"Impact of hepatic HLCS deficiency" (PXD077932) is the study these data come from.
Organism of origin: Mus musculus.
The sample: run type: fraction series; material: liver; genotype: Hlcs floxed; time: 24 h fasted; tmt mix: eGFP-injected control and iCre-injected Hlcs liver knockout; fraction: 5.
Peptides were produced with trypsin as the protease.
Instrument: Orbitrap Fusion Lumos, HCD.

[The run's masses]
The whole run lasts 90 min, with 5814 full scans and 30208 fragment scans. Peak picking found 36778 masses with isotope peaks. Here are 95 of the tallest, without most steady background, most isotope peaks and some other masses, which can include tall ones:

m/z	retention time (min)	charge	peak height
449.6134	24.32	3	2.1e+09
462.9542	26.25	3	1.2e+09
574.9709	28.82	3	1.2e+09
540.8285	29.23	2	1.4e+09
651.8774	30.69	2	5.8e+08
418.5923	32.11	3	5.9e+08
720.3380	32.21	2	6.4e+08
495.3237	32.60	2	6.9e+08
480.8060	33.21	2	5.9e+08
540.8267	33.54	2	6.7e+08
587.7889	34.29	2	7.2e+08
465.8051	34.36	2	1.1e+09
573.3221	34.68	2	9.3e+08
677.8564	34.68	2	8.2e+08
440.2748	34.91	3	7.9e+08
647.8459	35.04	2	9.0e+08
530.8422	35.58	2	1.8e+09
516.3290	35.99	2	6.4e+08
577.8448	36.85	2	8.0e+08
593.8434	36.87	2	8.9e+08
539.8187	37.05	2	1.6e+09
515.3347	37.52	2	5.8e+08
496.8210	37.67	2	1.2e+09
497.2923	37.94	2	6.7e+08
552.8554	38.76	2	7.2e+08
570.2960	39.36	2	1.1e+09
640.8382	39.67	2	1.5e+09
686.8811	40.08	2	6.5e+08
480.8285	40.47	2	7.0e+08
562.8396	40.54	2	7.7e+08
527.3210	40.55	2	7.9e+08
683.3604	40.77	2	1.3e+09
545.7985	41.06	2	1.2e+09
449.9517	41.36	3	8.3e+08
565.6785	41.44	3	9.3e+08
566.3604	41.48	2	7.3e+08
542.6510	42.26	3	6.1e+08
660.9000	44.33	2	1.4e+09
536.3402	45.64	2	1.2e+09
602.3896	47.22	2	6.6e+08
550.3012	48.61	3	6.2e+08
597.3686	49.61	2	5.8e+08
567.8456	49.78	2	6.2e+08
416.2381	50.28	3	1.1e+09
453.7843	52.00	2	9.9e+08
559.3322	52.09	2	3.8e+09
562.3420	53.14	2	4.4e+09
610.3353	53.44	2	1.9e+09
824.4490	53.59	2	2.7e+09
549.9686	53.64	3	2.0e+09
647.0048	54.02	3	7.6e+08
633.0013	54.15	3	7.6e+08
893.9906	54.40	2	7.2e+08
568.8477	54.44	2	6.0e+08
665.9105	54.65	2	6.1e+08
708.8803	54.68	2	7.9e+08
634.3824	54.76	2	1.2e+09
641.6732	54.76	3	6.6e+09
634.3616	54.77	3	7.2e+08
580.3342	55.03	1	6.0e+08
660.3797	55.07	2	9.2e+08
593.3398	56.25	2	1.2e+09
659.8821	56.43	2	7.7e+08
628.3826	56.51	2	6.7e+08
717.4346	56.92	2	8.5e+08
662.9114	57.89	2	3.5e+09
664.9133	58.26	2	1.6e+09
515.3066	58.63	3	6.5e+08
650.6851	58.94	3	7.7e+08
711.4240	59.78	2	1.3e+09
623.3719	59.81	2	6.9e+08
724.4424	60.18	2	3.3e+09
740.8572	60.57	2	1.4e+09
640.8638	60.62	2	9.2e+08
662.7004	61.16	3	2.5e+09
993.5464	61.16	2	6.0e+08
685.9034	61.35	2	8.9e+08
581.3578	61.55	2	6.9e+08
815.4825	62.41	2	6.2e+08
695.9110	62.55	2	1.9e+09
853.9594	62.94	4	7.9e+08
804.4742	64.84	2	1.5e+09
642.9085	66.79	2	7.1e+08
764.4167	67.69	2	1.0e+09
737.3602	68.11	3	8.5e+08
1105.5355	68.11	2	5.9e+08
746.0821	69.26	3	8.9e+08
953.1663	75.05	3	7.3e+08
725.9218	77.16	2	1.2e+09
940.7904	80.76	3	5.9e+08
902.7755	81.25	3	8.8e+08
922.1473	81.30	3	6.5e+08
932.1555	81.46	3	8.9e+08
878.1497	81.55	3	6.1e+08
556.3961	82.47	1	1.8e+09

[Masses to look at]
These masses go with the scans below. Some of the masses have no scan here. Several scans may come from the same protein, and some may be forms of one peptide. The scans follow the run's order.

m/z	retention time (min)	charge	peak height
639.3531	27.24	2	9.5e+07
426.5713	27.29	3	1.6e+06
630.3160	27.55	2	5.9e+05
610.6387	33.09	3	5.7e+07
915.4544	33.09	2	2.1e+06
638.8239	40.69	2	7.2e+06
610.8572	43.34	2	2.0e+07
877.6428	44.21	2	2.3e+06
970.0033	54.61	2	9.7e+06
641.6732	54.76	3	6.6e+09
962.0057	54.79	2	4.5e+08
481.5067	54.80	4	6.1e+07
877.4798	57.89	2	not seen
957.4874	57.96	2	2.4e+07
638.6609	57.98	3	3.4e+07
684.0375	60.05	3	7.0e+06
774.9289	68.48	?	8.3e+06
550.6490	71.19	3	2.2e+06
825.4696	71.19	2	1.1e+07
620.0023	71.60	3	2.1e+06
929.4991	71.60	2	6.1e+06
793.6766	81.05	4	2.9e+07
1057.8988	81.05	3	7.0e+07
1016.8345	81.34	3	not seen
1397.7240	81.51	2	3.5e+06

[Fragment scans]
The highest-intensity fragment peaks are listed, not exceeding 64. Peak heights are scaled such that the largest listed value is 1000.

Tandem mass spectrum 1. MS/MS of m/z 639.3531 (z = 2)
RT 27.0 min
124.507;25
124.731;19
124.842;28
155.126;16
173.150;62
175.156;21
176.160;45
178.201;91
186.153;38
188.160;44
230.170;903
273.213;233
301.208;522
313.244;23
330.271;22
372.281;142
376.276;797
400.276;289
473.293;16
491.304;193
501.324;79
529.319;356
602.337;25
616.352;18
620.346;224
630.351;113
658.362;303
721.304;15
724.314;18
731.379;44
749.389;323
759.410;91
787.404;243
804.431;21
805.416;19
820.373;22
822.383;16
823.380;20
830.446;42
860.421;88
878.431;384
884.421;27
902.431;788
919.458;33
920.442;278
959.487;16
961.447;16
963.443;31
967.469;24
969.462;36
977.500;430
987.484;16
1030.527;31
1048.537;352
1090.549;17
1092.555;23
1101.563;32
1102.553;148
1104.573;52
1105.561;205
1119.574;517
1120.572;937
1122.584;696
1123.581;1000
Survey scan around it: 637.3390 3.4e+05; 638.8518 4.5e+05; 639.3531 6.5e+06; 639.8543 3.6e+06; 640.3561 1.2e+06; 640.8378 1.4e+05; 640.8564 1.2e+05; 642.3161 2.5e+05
Assignments:
230.170: whole tag
273.213: a1
301.208: b1
372.281: a2
376.276: y1
400.276: b2
473.293: y2-H2O
491.304: y2
501.324: a3
529.319: b3
602.337: y3-H2O
620.346: y3
630.351: parent-H2O++
658.362: b4
731.379: y4-H2O
749.389: y4
759.410: a5
787.404: b5
860.421: y5-H2O
878.431: y5
884.421: b6-H2O
902.431: b6
959.487: y6-H2O
977.500: y6
Call: [TMT6plex]-AVEEEDK[TMT6plex]
Chance of being right: 99%

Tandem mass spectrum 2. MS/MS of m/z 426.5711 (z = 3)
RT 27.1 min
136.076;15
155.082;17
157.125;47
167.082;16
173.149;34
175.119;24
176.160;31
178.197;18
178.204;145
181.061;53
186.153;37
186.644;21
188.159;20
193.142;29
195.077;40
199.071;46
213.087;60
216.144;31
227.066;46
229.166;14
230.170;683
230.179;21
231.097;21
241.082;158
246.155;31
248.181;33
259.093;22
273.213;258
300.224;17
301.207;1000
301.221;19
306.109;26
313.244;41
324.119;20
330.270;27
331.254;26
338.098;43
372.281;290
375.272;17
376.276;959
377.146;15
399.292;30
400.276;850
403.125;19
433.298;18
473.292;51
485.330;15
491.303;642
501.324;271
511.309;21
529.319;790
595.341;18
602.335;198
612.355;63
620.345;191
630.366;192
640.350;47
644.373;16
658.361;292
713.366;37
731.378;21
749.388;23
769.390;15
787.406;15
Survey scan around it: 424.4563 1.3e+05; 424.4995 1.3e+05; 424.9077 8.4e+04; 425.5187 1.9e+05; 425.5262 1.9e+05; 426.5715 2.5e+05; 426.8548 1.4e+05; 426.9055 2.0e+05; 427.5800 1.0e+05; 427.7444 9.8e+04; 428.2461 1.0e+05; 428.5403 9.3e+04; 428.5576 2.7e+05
The same neutral mass as scan 1, at another charge and at about the same time. The peaks in common include that scan's b2, b3, b4, b5, y1, y2, y3 and y4.
Assignments:
230.170: whole tag
231.097: int EE-CO
241.082: int EE-H2O
246.155: y2++
259.093: int EE
273.213: a1
301.207: b1
372.281: a2
376.276: y1
400.276: b2
473.292: y2-H2O
491.303: y2
501.324: a3
511.309: b3-H2O
529.319: b3
602.335: y3-H2O
620.345: y3
630.366: a4
640.350: b4-H2O
658.361: b4
731.378: y4-H2O
749.388: y4
769.390: b5-H2O
787.406: b5
Call: [TMT6plex]-AVEEEDK[TMT6plex]
Chance of being right: 99%

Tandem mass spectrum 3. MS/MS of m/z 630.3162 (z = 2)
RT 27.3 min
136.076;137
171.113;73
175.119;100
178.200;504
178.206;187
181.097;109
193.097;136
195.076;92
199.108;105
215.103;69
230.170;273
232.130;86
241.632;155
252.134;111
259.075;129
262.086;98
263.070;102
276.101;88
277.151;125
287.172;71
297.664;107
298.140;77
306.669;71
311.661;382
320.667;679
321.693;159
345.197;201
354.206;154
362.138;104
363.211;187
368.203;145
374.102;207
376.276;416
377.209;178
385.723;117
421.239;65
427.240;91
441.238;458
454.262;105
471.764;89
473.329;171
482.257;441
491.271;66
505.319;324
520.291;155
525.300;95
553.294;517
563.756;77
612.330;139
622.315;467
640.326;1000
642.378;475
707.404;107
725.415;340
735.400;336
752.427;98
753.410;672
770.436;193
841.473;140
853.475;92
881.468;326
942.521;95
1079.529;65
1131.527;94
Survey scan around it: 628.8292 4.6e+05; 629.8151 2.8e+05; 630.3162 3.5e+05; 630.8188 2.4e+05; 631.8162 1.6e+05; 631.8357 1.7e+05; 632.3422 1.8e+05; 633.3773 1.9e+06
Assignments:
215.103: y2-NH3
230.170: whole tag
232.130: y2
262.086: int M[Oxidation]N
276.101: int QM[Oxidation]
311.661: b4-H2O++
320.667: b4++
345.197: b1
362.138: y3-NH3
368.203: b5-H2O++
377.209: b5++
441.238: b6++
454.262: a2
482.257: b2
525.300: a3
553.294: b3
612.330: a4
622.315: b4-H2O
640.326: b4
725.415: a5
735.400: b5-H2O
753.410: b5
853.475: a6
881.468: b6
Call: [TMT6plex]-DHASIQM[Oxidation]NV
Chance of being right: 99%

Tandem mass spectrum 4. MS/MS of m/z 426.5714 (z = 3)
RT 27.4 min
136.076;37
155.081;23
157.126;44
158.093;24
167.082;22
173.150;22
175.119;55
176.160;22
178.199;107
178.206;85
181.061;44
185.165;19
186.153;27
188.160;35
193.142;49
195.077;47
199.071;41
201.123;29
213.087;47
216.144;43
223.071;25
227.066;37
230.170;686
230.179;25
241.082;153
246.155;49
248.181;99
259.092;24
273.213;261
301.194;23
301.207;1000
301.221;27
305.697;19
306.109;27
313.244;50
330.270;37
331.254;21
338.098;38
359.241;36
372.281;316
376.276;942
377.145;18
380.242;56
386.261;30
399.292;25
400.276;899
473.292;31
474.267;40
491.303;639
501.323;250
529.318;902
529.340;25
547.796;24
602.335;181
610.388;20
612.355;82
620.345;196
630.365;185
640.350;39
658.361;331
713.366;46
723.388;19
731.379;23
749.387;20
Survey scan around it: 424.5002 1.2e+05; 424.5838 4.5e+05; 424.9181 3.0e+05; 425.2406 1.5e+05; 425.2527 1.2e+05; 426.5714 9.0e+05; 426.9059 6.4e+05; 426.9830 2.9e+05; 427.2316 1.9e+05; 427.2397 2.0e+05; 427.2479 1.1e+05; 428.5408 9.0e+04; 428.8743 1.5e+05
The same neutral mass as scan 1, at another charge and at about the same time. The peaks in common include that scan's b1, b2, b3, b4, y1, y2, y3 and y4.
Assignments:
230.170: whole tag
241.082: int EE-H2O
246.155: y2++
259.092: int EE
273.213: a1
301.207: b1
372.281: a2
376.276: y1
400.276: b2
473.292: y2-H2O
491.303: y2
501.323: a3
529.318: b3
602.335: y3-H2O
620.345: y3
630.365: a4
640.350: b4-H2O
658.361: b4
731.379: y4-H2O
749.387: y4
Call: [TMT6plex]-AVEEEDK[TMT6plex]
Chance of being right: 99%

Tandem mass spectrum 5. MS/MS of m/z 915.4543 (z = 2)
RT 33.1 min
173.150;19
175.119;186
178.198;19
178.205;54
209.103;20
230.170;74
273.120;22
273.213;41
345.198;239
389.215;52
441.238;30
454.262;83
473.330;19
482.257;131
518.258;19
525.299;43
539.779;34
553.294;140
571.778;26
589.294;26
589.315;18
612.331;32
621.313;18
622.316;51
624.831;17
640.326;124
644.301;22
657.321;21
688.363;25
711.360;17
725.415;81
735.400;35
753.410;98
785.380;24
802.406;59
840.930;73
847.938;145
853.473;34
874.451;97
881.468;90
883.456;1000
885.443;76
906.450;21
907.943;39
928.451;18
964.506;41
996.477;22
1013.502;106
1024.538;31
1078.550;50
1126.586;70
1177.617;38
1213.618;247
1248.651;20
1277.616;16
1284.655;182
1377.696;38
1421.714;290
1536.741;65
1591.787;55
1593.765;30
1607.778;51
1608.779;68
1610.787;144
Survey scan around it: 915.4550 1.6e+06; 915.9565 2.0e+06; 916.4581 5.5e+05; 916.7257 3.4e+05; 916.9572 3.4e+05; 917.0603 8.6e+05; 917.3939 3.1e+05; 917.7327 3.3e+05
Compared with scan 3, this peptide measures about 570.28 Da heavier. The peaks in common include that scan's b1, b2, b3, b4, b5 and b6. Moved by the same mass: that scan's y2 to 802.406 (y7 here).
Assignments:
175.119: y1
230.170: whole tag
273.120: y2-NH3
345.198: b1
389.215: y3
454.262: a2
482.257: b2
518.258: y4
525.299: a3
553.294: b3
571.778: b8++
589.294: y5
612.331: a4
621.313: b9++
622.316: b4-H2O
640.326: b4
688.363: y6
725.415: a5
735.400: b5-H2O
753.410: b5
785.380: y7-NH3
802.406: y7
853.473: a6
881.468: b6
883.456: parent-CH4SO++
885.443: y8-CH4SO
906.450: parent-H2O++
964.506: b7-CH4SO
1013.502: y9-CH4SO
1078.550: b8-CH4SO
1126.586: y10-CH4SO
1177.617: b9-CH4SO
1213.618: y11-CH4SO
1248.651: b10-CH4SO
1277.616: y11
1284.655: y12-CH4SO
1377.696: b11-CH4SO
1421.714: y13-CH4SO
1591.787: b13-CH4SO
Call: [TMT6plex]-DHASIQM[Oxidation]NVAEVDR
Chance of being right: 99%

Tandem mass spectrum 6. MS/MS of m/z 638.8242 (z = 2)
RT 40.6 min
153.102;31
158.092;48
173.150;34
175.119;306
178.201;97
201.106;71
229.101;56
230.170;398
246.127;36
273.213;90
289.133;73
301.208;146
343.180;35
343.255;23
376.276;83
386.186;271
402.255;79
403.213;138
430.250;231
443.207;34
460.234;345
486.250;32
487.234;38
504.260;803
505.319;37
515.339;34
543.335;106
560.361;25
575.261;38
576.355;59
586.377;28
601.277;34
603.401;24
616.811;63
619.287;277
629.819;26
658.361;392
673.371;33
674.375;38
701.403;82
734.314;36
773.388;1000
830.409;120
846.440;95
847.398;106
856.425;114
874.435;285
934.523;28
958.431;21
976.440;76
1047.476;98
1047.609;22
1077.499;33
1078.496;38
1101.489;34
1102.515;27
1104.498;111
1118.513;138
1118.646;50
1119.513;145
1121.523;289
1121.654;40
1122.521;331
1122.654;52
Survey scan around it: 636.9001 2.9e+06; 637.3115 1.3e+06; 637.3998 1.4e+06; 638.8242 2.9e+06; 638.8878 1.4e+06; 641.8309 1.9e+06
Assignments:
158.092: y1-NH3
175.119: y1
201.106: int PM-CO
229.101: int PM
230.170: whole tag
273.213: a1
289.133: y2-NH3
301.208: b1
386.186: y3-NH3
402.255: a2
403.213: y3
430.250: b2
486.250: y4-H2O
487.234: y4-NH3
504.260: y4
515.339: a3
543.335: b3
601.277: y5-H2O
619.287: y5
629.819: parent-H2O++
658.361: b4
734.314: y6
773.388: b5
846.440: a6
847.398: y7
856.425: b6-H2O
874.435: b6
958.431: y8-H2O
976.440: y8
Call: [TMT6plex]-AELDDTPMR
Chance of being right: 99%

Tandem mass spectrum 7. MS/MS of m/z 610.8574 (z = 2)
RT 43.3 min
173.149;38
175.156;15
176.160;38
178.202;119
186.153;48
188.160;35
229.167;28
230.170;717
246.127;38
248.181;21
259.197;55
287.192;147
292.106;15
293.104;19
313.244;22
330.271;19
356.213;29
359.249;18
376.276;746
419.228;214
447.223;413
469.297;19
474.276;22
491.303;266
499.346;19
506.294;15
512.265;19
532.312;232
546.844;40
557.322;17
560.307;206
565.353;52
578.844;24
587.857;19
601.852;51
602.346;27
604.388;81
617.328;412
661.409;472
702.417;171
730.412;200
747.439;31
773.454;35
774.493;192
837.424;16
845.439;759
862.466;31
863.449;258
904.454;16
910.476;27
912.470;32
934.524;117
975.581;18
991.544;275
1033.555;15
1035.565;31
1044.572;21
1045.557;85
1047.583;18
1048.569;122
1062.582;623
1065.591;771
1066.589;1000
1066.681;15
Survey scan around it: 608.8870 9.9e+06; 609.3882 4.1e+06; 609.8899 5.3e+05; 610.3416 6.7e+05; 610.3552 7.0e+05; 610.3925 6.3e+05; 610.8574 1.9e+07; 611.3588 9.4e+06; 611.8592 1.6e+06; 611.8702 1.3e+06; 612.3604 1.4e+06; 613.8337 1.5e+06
Assignments:
230.170: whole tag
259.197: a1
287.192: b1
359.249: y1-NH3
376.276: y1
419.228: a2
447.223: b2
474.276: y2-NH3
491.303: y2
532.312: a3
560.307: b3
601.852: parent-H2O++
602.346: parent-NH3++
604.388: y3
617.328: b4
661.409: y4
702.417: a5
730.412: b5
774.493: y5
845.439: b6
934.524: y6
Call: [TMT6plex]-GC[Carbamidomethyl]IGIDK[TMT6plex]
Chance of being right: 99%

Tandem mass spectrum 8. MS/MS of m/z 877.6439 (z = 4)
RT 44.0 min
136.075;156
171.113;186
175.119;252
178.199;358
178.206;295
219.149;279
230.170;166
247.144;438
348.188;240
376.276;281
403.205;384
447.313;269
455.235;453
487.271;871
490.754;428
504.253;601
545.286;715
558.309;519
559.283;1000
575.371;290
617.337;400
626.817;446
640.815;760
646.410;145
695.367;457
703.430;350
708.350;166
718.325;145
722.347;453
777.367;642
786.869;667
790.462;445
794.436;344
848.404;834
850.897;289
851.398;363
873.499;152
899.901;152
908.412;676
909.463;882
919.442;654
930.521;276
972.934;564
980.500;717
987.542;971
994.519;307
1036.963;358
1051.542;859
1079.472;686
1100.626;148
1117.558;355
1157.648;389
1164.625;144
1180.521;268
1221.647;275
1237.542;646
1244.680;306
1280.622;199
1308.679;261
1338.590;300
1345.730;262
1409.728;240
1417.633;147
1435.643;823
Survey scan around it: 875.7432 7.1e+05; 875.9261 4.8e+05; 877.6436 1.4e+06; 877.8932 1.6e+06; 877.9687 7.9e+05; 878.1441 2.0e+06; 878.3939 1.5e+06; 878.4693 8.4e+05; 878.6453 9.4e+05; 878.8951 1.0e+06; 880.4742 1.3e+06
Assignments:
136.075: imm(Y)
175.119: y1
230.170: whole tag
348.188: b5++
403.205: y4
455.235: b7++
487.271: b3
490.754: b8++
504.253: y5
558.309: b4
559.283: b9++
617.337: y6
640.815: b10++
695.367: b5
718.325: y14++
722.347: b11++
777.367: y7
786.869: b12++
794.436: b6
848.404: y8
850.897: b13++
851.398: b13++ 13C
899.901: b14-NH3++
908.412: b14++
909.463: b7
919.442: y9
972.934: b15++
980.500: b8
1036.963: b16++
1079.472: y10
1117.558: b9
1180.521: y11
1237.542: y12
1280.622: b10
1338.590: y13
1417.633: y14-H2O
1435.643: y14
Call: [TMT6plex]-AADAHVDAHYYEQN[Deamidated]EQPTGTC[Carbamidomethyl]AAC[Carbamidomethyl]ITGGNR
Chance of being right: 95%

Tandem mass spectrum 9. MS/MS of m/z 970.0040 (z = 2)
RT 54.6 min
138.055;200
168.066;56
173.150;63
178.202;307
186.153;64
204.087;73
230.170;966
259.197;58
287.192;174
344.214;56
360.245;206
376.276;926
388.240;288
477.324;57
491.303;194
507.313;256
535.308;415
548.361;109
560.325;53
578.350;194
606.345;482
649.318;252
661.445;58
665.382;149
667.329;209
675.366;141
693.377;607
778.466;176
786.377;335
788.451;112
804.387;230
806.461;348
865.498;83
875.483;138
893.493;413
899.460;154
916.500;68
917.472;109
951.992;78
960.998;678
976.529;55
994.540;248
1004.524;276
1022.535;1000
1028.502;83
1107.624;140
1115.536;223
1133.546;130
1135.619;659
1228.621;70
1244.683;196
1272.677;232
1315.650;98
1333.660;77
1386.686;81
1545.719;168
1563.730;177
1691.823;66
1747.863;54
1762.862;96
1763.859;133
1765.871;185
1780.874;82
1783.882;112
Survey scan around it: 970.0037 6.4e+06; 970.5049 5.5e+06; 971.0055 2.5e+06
Assignments: -
Call: unassigned

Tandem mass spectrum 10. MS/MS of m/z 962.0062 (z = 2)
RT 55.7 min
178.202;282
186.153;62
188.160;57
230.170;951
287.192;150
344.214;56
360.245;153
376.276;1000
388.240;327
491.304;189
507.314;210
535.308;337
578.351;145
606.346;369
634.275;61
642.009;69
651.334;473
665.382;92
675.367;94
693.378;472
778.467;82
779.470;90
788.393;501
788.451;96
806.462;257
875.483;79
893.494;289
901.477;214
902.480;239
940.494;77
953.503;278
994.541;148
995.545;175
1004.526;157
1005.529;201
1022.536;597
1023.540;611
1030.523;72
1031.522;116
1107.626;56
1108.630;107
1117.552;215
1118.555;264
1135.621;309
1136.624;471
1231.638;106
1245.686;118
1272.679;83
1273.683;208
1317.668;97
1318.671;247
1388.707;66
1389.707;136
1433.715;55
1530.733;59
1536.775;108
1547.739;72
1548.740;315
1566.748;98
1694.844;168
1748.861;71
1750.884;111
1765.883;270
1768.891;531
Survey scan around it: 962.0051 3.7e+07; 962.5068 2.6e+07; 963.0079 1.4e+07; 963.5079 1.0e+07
Assignments:
230.170: whole tag
287.192: b1
360.245: a2
376.276: y1
388.240: b2
491.304: y2
507.314: a3
535.308: b3
578.351: a4
606.346: b4
651.334: y3
665.382: a5
675.367: b5-H2O
693.378: b5
778.467: a6
788.393: y4
788.451: b6-H2O
806.462: b6
875.483: b7-H2O
893.494: b7
901.477: y5
902.480: y5 13C
994.541: a8
995.545: a8 13C
1004.526: b8-H2O
1022.536: b8
1023.540: b8 13C
1030.523: y6
1107.626: a9
1117.552: y7
1118.555: y7 13C
1135.621: b9
1272.679: b10
1317.668: y9
1388.707: y10
1547.739: b12
Call: [TMT6plex]-GTFASLSELHC[Carbamidomethyl]DK[TMT6plex]
Chance of being right: 99%

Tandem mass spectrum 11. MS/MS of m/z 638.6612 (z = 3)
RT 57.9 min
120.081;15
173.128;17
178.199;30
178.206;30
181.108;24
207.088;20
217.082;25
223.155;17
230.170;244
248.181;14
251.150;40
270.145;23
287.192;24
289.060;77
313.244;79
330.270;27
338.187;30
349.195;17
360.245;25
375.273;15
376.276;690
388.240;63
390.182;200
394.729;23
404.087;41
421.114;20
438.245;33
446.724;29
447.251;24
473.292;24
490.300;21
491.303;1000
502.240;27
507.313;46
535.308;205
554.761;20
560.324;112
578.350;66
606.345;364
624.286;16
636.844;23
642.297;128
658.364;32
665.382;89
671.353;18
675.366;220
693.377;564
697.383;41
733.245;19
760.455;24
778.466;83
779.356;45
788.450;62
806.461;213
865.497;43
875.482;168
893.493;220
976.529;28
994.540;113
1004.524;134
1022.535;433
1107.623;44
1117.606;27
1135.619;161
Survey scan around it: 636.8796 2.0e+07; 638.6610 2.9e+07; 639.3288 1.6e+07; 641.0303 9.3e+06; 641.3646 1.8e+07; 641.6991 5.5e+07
Compared with scan 10, this peptide measures about 9.04 Da lighter. Shared peaks include that scan's b4, b5, b6, b7, b8, b9, y1 and y2. Moved by the same mass: scan 10's y3 to 642.297, y4 to 779.356.
Assignments:
120.081: imm(F)
217.082: int SE
223.155: int LH-CO
230.170: whole tag
251.150: int LH
287.192: b1
289.060: int HC[Trioxidation]
360.245: a2
376.276: y1
388.240: b2
390.182: y4++
404.087: int HC[Trioxidation]D
446.724: y5++
473.292: y2-H2O
491.303: y2
502.240: y6-H2O++
507.313: a3
535.308: b3
554.761: y7++
578.350: a4
606.345: b4
624.286: y3-H2O
636.844: b10++
642.297: y3
665.382: a5
675.366: b5-H2O
693.377: b5
778.466: a6
779.356: y4
788.450: b6-H2O
806.461: b6
865.497: a7
875.482: b7-H2O
893.493: b7
994.540: a8
1004.524: b8-H2O
1022.535: b8
1107.623: a9
1117.606: b9-H2O
1135.619: b9
Call: [TMT6plex]-GTFASLSELHC[Trioxidation]DK[TMT6plex]
Chance of being right: 90%

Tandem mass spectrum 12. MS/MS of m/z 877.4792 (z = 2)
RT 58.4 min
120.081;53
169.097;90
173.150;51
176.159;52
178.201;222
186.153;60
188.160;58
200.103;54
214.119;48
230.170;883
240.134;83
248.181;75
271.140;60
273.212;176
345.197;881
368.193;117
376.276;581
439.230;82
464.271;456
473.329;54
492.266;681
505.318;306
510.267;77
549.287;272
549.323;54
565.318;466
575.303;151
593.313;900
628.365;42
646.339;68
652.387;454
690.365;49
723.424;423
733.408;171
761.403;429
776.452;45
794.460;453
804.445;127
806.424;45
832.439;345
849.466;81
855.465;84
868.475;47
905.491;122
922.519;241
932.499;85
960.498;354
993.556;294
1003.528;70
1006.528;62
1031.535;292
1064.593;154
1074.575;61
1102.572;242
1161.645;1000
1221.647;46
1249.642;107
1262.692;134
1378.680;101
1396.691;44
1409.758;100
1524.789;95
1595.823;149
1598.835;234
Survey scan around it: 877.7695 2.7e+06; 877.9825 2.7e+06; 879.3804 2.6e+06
Assignments:
120.081: imm(F)
169.097: int PA
200.103: int AQ
230.170: whole tag
240.134: int PAA
271.140: int AAQ
345.197: b1
368.193: int PAAQ
376.276: y1
439.230: int PAAQA
464.271: a2
492.266: b2
505.318: y2
510.267: int PAAQAA
565.318: a3
575.303: b3-H2O
593.313: b3
652.387: y3
690.365: b4
723.424: y4
733.408: a5
761.403: b5
794.460: y5
804.445: a6
832.439: b6
868.475: parent-H2O++
905.491: y6-NH3
922.519: y6
932.499: a7
960.498: b7
993.556: y7
1031.535: b8
1064.593: y8
1074.575: a9
1102.572: b9
1161.645: y9
1221.647: a10
1249.642: b10
1262.692: y10
1378.680: b11
1409.758: y11
Call: [TMT6plex]-DFTPAAQAAFQ[Deamidated]K[TMT6plex]
Chance of being right: 99%

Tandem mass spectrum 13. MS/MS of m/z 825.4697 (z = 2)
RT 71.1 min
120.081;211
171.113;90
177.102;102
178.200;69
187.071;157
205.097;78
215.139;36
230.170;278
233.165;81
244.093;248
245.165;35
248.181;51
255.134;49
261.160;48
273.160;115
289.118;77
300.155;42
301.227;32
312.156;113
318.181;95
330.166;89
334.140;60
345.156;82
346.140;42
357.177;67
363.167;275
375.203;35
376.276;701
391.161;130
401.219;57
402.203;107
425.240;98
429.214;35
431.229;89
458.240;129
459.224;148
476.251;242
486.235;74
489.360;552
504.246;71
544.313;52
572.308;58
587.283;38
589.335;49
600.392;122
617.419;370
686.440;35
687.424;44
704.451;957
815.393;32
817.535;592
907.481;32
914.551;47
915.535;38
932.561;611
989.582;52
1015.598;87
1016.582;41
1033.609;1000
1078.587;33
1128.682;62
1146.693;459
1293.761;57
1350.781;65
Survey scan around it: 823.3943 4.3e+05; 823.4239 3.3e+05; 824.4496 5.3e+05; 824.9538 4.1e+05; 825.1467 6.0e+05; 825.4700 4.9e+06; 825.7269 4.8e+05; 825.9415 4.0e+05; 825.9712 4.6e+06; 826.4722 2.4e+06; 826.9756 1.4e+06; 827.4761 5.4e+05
Assignments:
120.081: imm(F)
171.113: b2
177.102: int GF-CO
187.071: int GE
205.097: int GF
215.139: int LT
230.170: whole tag
233.165: int FL-CO
244.093: int GEG
261.160: int FL
300.155: b3
312.156: int LTD-H2O
318.181: int GFL
330.166: int LTD
334.140: int EGF
357.177: b4
376.276: y1
391.161: int GEGF
476.251: a5
486.235: b5-H2O
489.360: y2
504.246: b5
600.392: y3-NH3
617.419: y3
686.440: y4-H2O
687.424: y4-NH3
704.451: y4
815.393: b8-H2O
817.535: y5
914.551: y6-H2O
915.535: y6-NH3
932.561: y6
1015.598: y7-H2O
1016.582: y7-NH3
1033.609: y7
1128.682: y8-H2O
1146.693: y8
1293.761: y9
1350.781: y10
Call: IGEGFLTDLSQLK[TMT6plex]
Chance of being right: 99%

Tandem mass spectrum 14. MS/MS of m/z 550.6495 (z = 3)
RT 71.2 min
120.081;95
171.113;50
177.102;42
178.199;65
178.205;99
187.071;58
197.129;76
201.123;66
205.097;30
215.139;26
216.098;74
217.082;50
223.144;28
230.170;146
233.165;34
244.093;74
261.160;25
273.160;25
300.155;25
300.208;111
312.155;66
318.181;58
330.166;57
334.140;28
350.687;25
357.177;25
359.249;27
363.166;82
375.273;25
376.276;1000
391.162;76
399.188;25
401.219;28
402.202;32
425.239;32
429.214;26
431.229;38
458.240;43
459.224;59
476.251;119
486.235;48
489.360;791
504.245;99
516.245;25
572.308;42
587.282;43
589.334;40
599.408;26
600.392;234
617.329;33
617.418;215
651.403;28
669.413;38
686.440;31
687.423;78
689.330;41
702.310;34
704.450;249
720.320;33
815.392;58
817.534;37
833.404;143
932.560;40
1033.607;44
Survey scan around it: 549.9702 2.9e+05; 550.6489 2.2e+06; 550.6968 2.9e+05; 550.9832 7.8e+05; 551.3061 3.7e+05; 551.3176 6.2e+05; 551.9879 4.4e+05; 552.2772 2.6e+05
Same neutral mass as scan 13, at another charge and at about the same time. The peaks in common include that scan's b5, y1, y2, y3, y4, y5, y6 and y7.
Assignments:
120.081: imm(F)
171.113: b2
177.102: int GF-CO
187.071: int GE
197.129: int LT-H2O
201.123: int LS
205.097: int GF
215.139: int LT
216.098: int SQ
217.082: int TD
230.170: whole tag
233.165: int FL-CO
244.093: int GEG
261.160: int FL
300.155: b3
312.155: int LTD-H2O
318.181: int GFL
330.166: int LTD
334.140: int EGF
357.177: b4
359.249: y1-NH3
376.276: y1
391.162: int GEGF
476.251: a5
486.235: b5-H2O
489.360: y2
504.245: b5
589.334: a6
599.408: y3-H2O
600.392: y3-NH3
617.329: b6
617.418: y3
686.440: y4-H2O
687.423: y4-NH3
704.450: y4
815.392: b8-H2O
817.534: y5
833.404: b8
932.560: y6
1033.607: y7
Call: IGEGFLTDLSQLK[TMT6plex]
Chance of being right: 99%

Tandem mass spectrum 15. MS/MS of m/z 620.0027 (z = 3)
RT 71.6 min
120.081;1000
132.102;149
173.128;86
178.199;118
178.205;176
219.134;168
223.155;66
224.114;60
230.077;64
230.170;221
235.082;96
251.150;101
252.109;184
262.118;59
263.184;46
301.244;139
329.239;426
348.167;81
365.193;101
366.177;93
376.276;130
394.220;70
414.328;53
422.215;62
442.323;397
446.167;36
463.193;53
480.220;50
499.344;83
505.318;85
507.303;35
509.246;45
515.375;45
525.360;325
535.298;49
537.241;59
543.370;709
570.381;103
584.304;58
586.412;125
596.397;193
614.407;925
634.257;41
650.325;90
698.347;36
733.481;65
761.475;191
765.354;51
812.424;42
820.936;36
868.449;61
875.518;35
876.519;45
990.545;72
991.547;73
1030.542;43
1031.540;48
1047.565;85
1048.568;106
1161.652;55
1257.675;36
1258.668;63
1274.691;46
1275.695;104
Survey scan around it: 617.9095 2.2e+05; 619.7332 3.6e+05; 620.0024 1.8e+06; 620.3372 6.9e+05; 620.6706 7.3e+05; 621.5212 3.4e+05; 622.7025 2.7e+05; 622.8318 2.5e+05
Assignments:
120.081: imm(F)
132.102: y1
219.134: y2
223.155: int HL-CO
224.114: int NH-CO
230.077: int ND
230.170: whole tag
251.150: int HL
252.109: int NH
262.118: int FN
301.244: a1
329.239: b1
365.193: int LNH
366.177: int HLD
414.328: a2
422.215: int GLNH
442.323: b2
480.220: int NHLD
515.375: a3
525.360: b3-H2O
543.370: b3
584.304: y5
586.412: a4
596.397: b4-H2O
614.407: b4
698.347: y6
733.481: a5
761.475: b5
868.449: y8
875.518: b6
990.545: b7
991.547: b7 13C
1030.542: b8-NH3
1031.540: b8-NH3 13C
1047.565: b8
1048.568: b8 13C
1257.675: b10-NH3
1274.691: b10
Call: [TMT6plex]-VITAFNDGLNHLDSL
Chance of being right: 99%

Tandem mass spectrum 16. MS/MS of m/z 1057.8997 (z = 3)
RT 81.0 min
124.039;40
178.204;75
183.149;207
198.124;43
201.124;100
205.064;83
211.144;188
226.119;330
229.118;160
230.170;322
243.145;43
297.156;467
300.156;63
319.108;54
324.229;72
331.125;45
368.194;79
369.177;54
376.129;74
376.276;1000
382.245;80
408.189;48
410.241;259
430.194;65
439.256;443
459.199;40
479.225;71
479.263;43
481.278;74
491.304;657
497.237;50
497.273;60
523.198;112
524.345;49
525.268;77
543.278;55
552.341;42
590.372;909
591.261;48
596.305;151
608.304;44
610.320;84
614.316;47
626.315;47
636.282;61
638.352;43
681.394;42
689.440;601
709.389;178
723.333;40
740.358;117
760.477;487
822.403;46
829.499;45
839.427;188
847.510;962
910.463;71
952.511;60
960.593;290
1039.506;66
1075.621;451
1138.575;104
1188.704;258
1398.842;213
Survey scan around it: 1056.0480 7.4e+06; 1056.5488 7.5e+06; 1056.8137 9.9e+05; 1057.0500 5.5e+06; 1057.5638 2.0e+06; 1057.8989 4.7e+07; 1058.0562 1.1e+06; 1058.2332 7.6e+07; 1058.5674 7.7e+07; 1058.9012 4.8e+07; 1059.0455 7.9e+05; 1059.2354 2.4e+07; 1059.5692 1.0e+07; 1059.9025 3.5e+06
Assignments:
183.149: int PL-CO
198.124: int PQ-CO
201.124: a2
205.064: int GM[Oxidation]
211.144: int PL
226.119: int PQ
229.118: b2
230.170: whole tag
297.156: int APQ
300.156: b3
319.108: int M[Oxidation]GN
324.229: int PLL
331.125: int SEN
368.194: int APQA
376.129: int GM[Oxidation]GN
376.276: y1
410.241: int PQAL
430.194: int SENV
439.256: int PLLD
491.304: y2
497.273: a5
525.268: b5
552.341: int PLLDI
590.372: y3
596.305: b6
626.315: int PQALSE
681.394: a7
689.440: y4
709.389: b7
760.477: y5
829.499: y6-H2O
847.510: y6
952.511: y16-NH3++
960.593: y7
1039.506: b10
1075.621: y8
1138.575: b11
1188.704: y9
1398.842: y11
Call: VEAPQALSENVLFGM[Oxidation]GNPLLDISAVVDK[TMT6plex]
Chance of being right: 98%

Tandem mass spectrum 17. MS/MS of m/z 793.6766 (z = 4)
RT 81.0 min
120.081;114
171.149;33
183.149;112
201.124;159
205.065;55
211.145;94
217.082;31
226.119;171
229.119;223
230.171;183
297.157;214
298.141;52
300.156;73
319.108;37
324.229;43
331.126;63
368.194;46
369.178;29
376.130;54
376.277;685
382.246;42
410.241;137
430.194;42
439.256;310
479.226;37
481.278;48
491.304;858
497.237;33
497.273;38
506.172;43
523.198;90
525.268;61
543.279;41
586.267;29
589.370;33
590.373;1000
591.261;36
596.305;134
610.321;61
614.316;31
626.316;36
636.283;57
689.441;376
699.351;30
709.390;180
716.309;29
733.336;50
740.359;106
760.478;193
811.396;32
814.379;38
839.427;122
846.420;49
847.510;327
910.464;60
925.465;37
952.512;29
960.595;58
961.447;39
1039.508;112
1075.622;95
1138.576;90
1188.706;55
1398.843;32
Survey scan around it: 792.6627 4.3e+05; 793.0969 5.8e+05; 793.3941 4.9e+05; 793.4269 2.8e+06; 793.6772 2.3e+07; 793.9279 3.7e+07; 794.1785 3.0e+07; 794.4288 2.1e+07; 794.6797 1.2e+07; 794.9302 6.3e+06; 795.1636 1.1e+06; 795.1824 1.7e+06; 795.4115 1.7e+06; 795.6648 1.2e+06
Same neutral mass as scan 16, in a different charge state and at about the same time. Recurring here: scan 16's y3, y4, y5, y6, y7, y8, y9 and y11.
Assignments:
120.081: imm(F)
183.149: int PL-CO
201.124: a2
205.065: int GM[Oxidation]
211.145: int PL
217.082: int SE
226.119: int PQ
229.119: b2
230.171: whole tag
297.157: int APQ
298.141: int EAP
300.156: b3
319.108: int M[Oxidation]GN
324.229: int PLL
331.126: int SEN
368.194: int APQA
376.130: int GM[Oxidation]GN
376.277: y1
410.241: int PQAL
430.194: int SENV
439.256: int PLLD
491.304: y2
497.273: a5
525.268: b5
590.373: y3
596.305: b6
626.316: int PQALSE
689.441: y4
709.390: b7
760.478: y5
847.510: y6
925.465: b9
952.512: y16-NH3++
960.595: y7
1039.508: b10
1075.622: y8
1138.576: b11
1188.706: y9
1398.843: y11
Call: VEAPQALSENVLFGM[Oxidation]GNPLLDISAVVDK[TMT6plex]
Chance of being right: 98%

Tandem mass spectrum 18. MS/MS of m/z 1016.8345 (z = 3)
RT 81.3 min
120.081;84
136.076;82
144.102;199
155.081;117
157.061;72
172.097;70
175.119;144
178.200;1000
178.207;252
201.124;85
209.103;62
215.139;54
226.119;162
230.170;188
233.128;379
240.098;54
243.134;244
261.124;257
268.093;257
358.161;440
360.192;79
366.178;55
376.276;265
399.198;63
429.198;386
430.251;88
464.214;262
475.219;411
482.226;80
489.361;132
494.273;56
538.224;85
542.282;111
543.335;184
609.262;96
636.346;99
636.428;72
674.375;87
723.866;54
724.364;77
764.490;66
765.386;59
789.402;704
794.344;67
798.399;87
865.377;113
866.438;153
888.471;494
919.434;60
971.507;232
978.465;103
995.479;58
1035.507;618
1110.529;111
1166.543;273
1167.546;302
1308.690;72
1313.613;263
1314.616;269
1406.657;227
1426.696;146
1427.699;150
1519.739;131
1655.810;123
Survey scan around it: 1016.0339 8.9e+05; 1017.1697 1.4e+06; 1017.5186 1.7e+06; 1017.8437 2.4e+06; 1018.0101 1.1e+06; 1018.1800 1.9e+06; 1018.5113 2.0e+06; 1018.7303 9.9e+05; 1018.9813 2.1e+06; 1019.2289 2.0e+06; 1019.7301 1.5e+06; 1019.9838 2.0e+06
Assignments:
120.081: imm(F)
136.076: imm(Y)
175.119: y1
230.170: whole tag
360.192: int PYV
430.251: b2
475.219: int PYVD
494.273: y4
543.335: b3
636.346: y6
674.375: b4
765.386: y7
789.402: b5
866.438: y8
888.471: b6
971.507: b7-CH4SO
995.479: y9
1035.507: b7
1166.543: y11
1167.546: y11 13C
1313.613: y12
1314.616: y12 13C
1426.696: y13
1427.699: y13 13C
Call: [TMT6plex]-EALMDVM[Oxidation]PYVDILFGNETEAATFAR
Chance of being right: 99%

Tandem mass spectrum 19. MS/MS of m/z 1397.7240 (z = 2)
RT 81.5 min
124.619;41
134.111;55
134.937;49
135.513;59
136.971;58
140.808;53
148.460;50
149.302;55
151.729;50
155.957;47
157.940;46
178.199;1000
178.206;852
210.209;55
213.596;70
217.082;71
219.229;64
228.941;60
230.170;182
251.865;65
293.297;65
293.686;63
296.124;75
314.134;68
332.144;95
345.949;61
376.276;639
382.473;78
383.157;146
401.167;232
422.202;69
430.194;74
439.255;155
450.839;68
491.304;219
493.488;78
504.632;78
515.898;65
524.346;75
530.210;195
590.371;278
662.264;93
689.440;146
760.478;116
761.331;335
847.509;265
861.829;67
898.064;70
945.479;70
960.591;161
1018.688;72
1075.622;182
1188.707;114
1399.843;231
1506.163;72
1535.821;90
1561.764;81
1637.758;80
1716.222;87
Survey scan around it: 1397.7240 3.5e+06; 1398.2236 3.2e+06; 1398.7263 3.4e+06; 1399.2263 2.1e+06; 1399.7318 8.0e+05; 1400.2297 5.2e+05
Assignments:
230.170: whole tag
314.134: b3-H2O
332.144: b3
376.276: y1
401.167: b4-H2O
430.194: int SENV
439.255: int PLLD
491.304: y2
530.210: b5-H2O
590.371: y3
662.264: b6
689.440: y4
760.478: y5
761.331: b7
847.509: y6
960.591: y7
1075.622: y8
1188.707: y9
Call: [Acetyl]-TSTSENVLFGM[Oxidation]GNPLLDISAVVDK[TMT6plex]
Chance of being right: 99%

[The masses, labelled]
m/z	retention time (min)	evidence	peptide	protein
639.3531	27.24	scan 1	[TMT6plex]-AVEEEDK[TMT6plex]	Psmd14
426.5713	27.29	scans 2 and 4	[TMT6plex]-AVEEEDK[TMT6plex]	Psmd14
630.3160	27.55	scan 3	[TMT6plex]-DHASIQM[Oxidation]NV	Rps21
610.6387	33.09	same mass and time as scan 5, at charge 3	[TMT6plex]-DHASIQM[Oxidation]NVAEVDR	Rps21
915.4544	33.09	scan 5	[TMT6plex]-DHASIQM[Oxidation]NVAEVDR	Rps21
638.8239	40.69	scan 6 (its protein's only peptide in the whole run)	[TMT6plex]-AELDDTPMR	Sfpq (rests on one peptide)
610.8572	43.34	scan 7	[TMT6plex]-GC[Carbamidomethyl]IGIDK[TMT6plex]	Adk (or a close relative)
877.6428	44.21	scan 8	[TMT6plex]-AADAHVDAHYYEQN[Deamidated]EQPTGTC[Carbamidomethyl]AAC[Carbamidomethyl]ITGGNR	Adk
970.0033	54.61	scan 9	unknown	-
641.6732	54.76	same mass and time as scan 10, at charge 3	[TMT6plex]-GTFASLSELHC[Carbamidomethyl]DK[TMT6plex]	Hbb-b1 (or a close relative)
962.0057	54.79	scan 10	[TMT6plex]-GTFASLSELHC[Carbamidomethyl]DK[TMT6plex]	Hbb-b1 (or a close relative)
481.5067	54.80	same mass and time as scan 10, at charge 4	[TMT6plex]-GTFASLSELHC[Carbamidomethyl]DK[TMT6plex]	Hbb-b1 (or a close relative)
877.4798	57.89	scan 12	[TMT6plex]-DFTPAAQAAFQ[Deamidated]K[TMT6plex]	Hbb-b1 (or a close relative)
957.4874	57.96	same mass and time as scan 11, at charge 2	[TMT6plex]-GTFASLSELHC[Trioxidation]DK[TMT6plex]	Hbb-b1 (or a close relative)
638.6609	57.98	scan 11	[TMT6plex]-GTFASLSELHC[Trioxidation]DK[TMT6plex]	Hbb-b1 (or a close relative)
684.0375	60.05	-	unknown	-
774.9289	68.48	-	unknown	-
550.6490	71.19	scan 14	IGEGFLTDLSQLK[TMT6plex]	Pygb
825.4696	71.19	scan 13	IGEGFLTDLSQLK[TMT6plex]	Pygb
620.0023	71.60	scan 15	[TMT6plex]-VITAFNDGLNHLDSL	Hbb-b1 (or a close relative)
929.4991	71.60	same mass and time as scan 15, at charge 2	[TMT6plex]-VITAFNDGLNHLDSL	Hbb-b1 (or a close relative)
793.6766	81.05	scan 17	VEAPQALSENVLFGM[Oxidation]GNPLLDISAVVDK[TMT6plex]	Adk
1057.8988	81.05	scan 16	VEAPQALSENVLFGM[Oxidation]GNPLLDISAVVDK[TMT6plex]	Adk
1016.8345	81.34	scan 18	[TMT6plex]-EALMDVM[Oxidation]PYVDILFGNETEAATFAR	Adk
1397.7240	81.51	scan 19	[Acetyl]-TSTSENVLFGM[Oxidation]GNPLLDISAVVDK[TMT6plex]	a variant or close relative of Adk

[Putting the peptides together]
- Scans 3 and 5: 2 peptides of Small ribosomal subunit protein eS21 (Rps21, Q9CQR2). These scans cover residues 28-41 of its 83 residues.
- Scans 7, 8, 16, 17, 18 and 19: 5 peptides of Adenosine kinase (Adk, P55264) or of its close relatives.
- Scans 10, 11, 12 and 15: 3 peptides of Hemoglobin subunit beta-1 (Hbb-b1, P02088). These scans cover residues 68-82, 84-96 and 122-133 of its 147 residues. 2 of the peptides could also come from a close relative.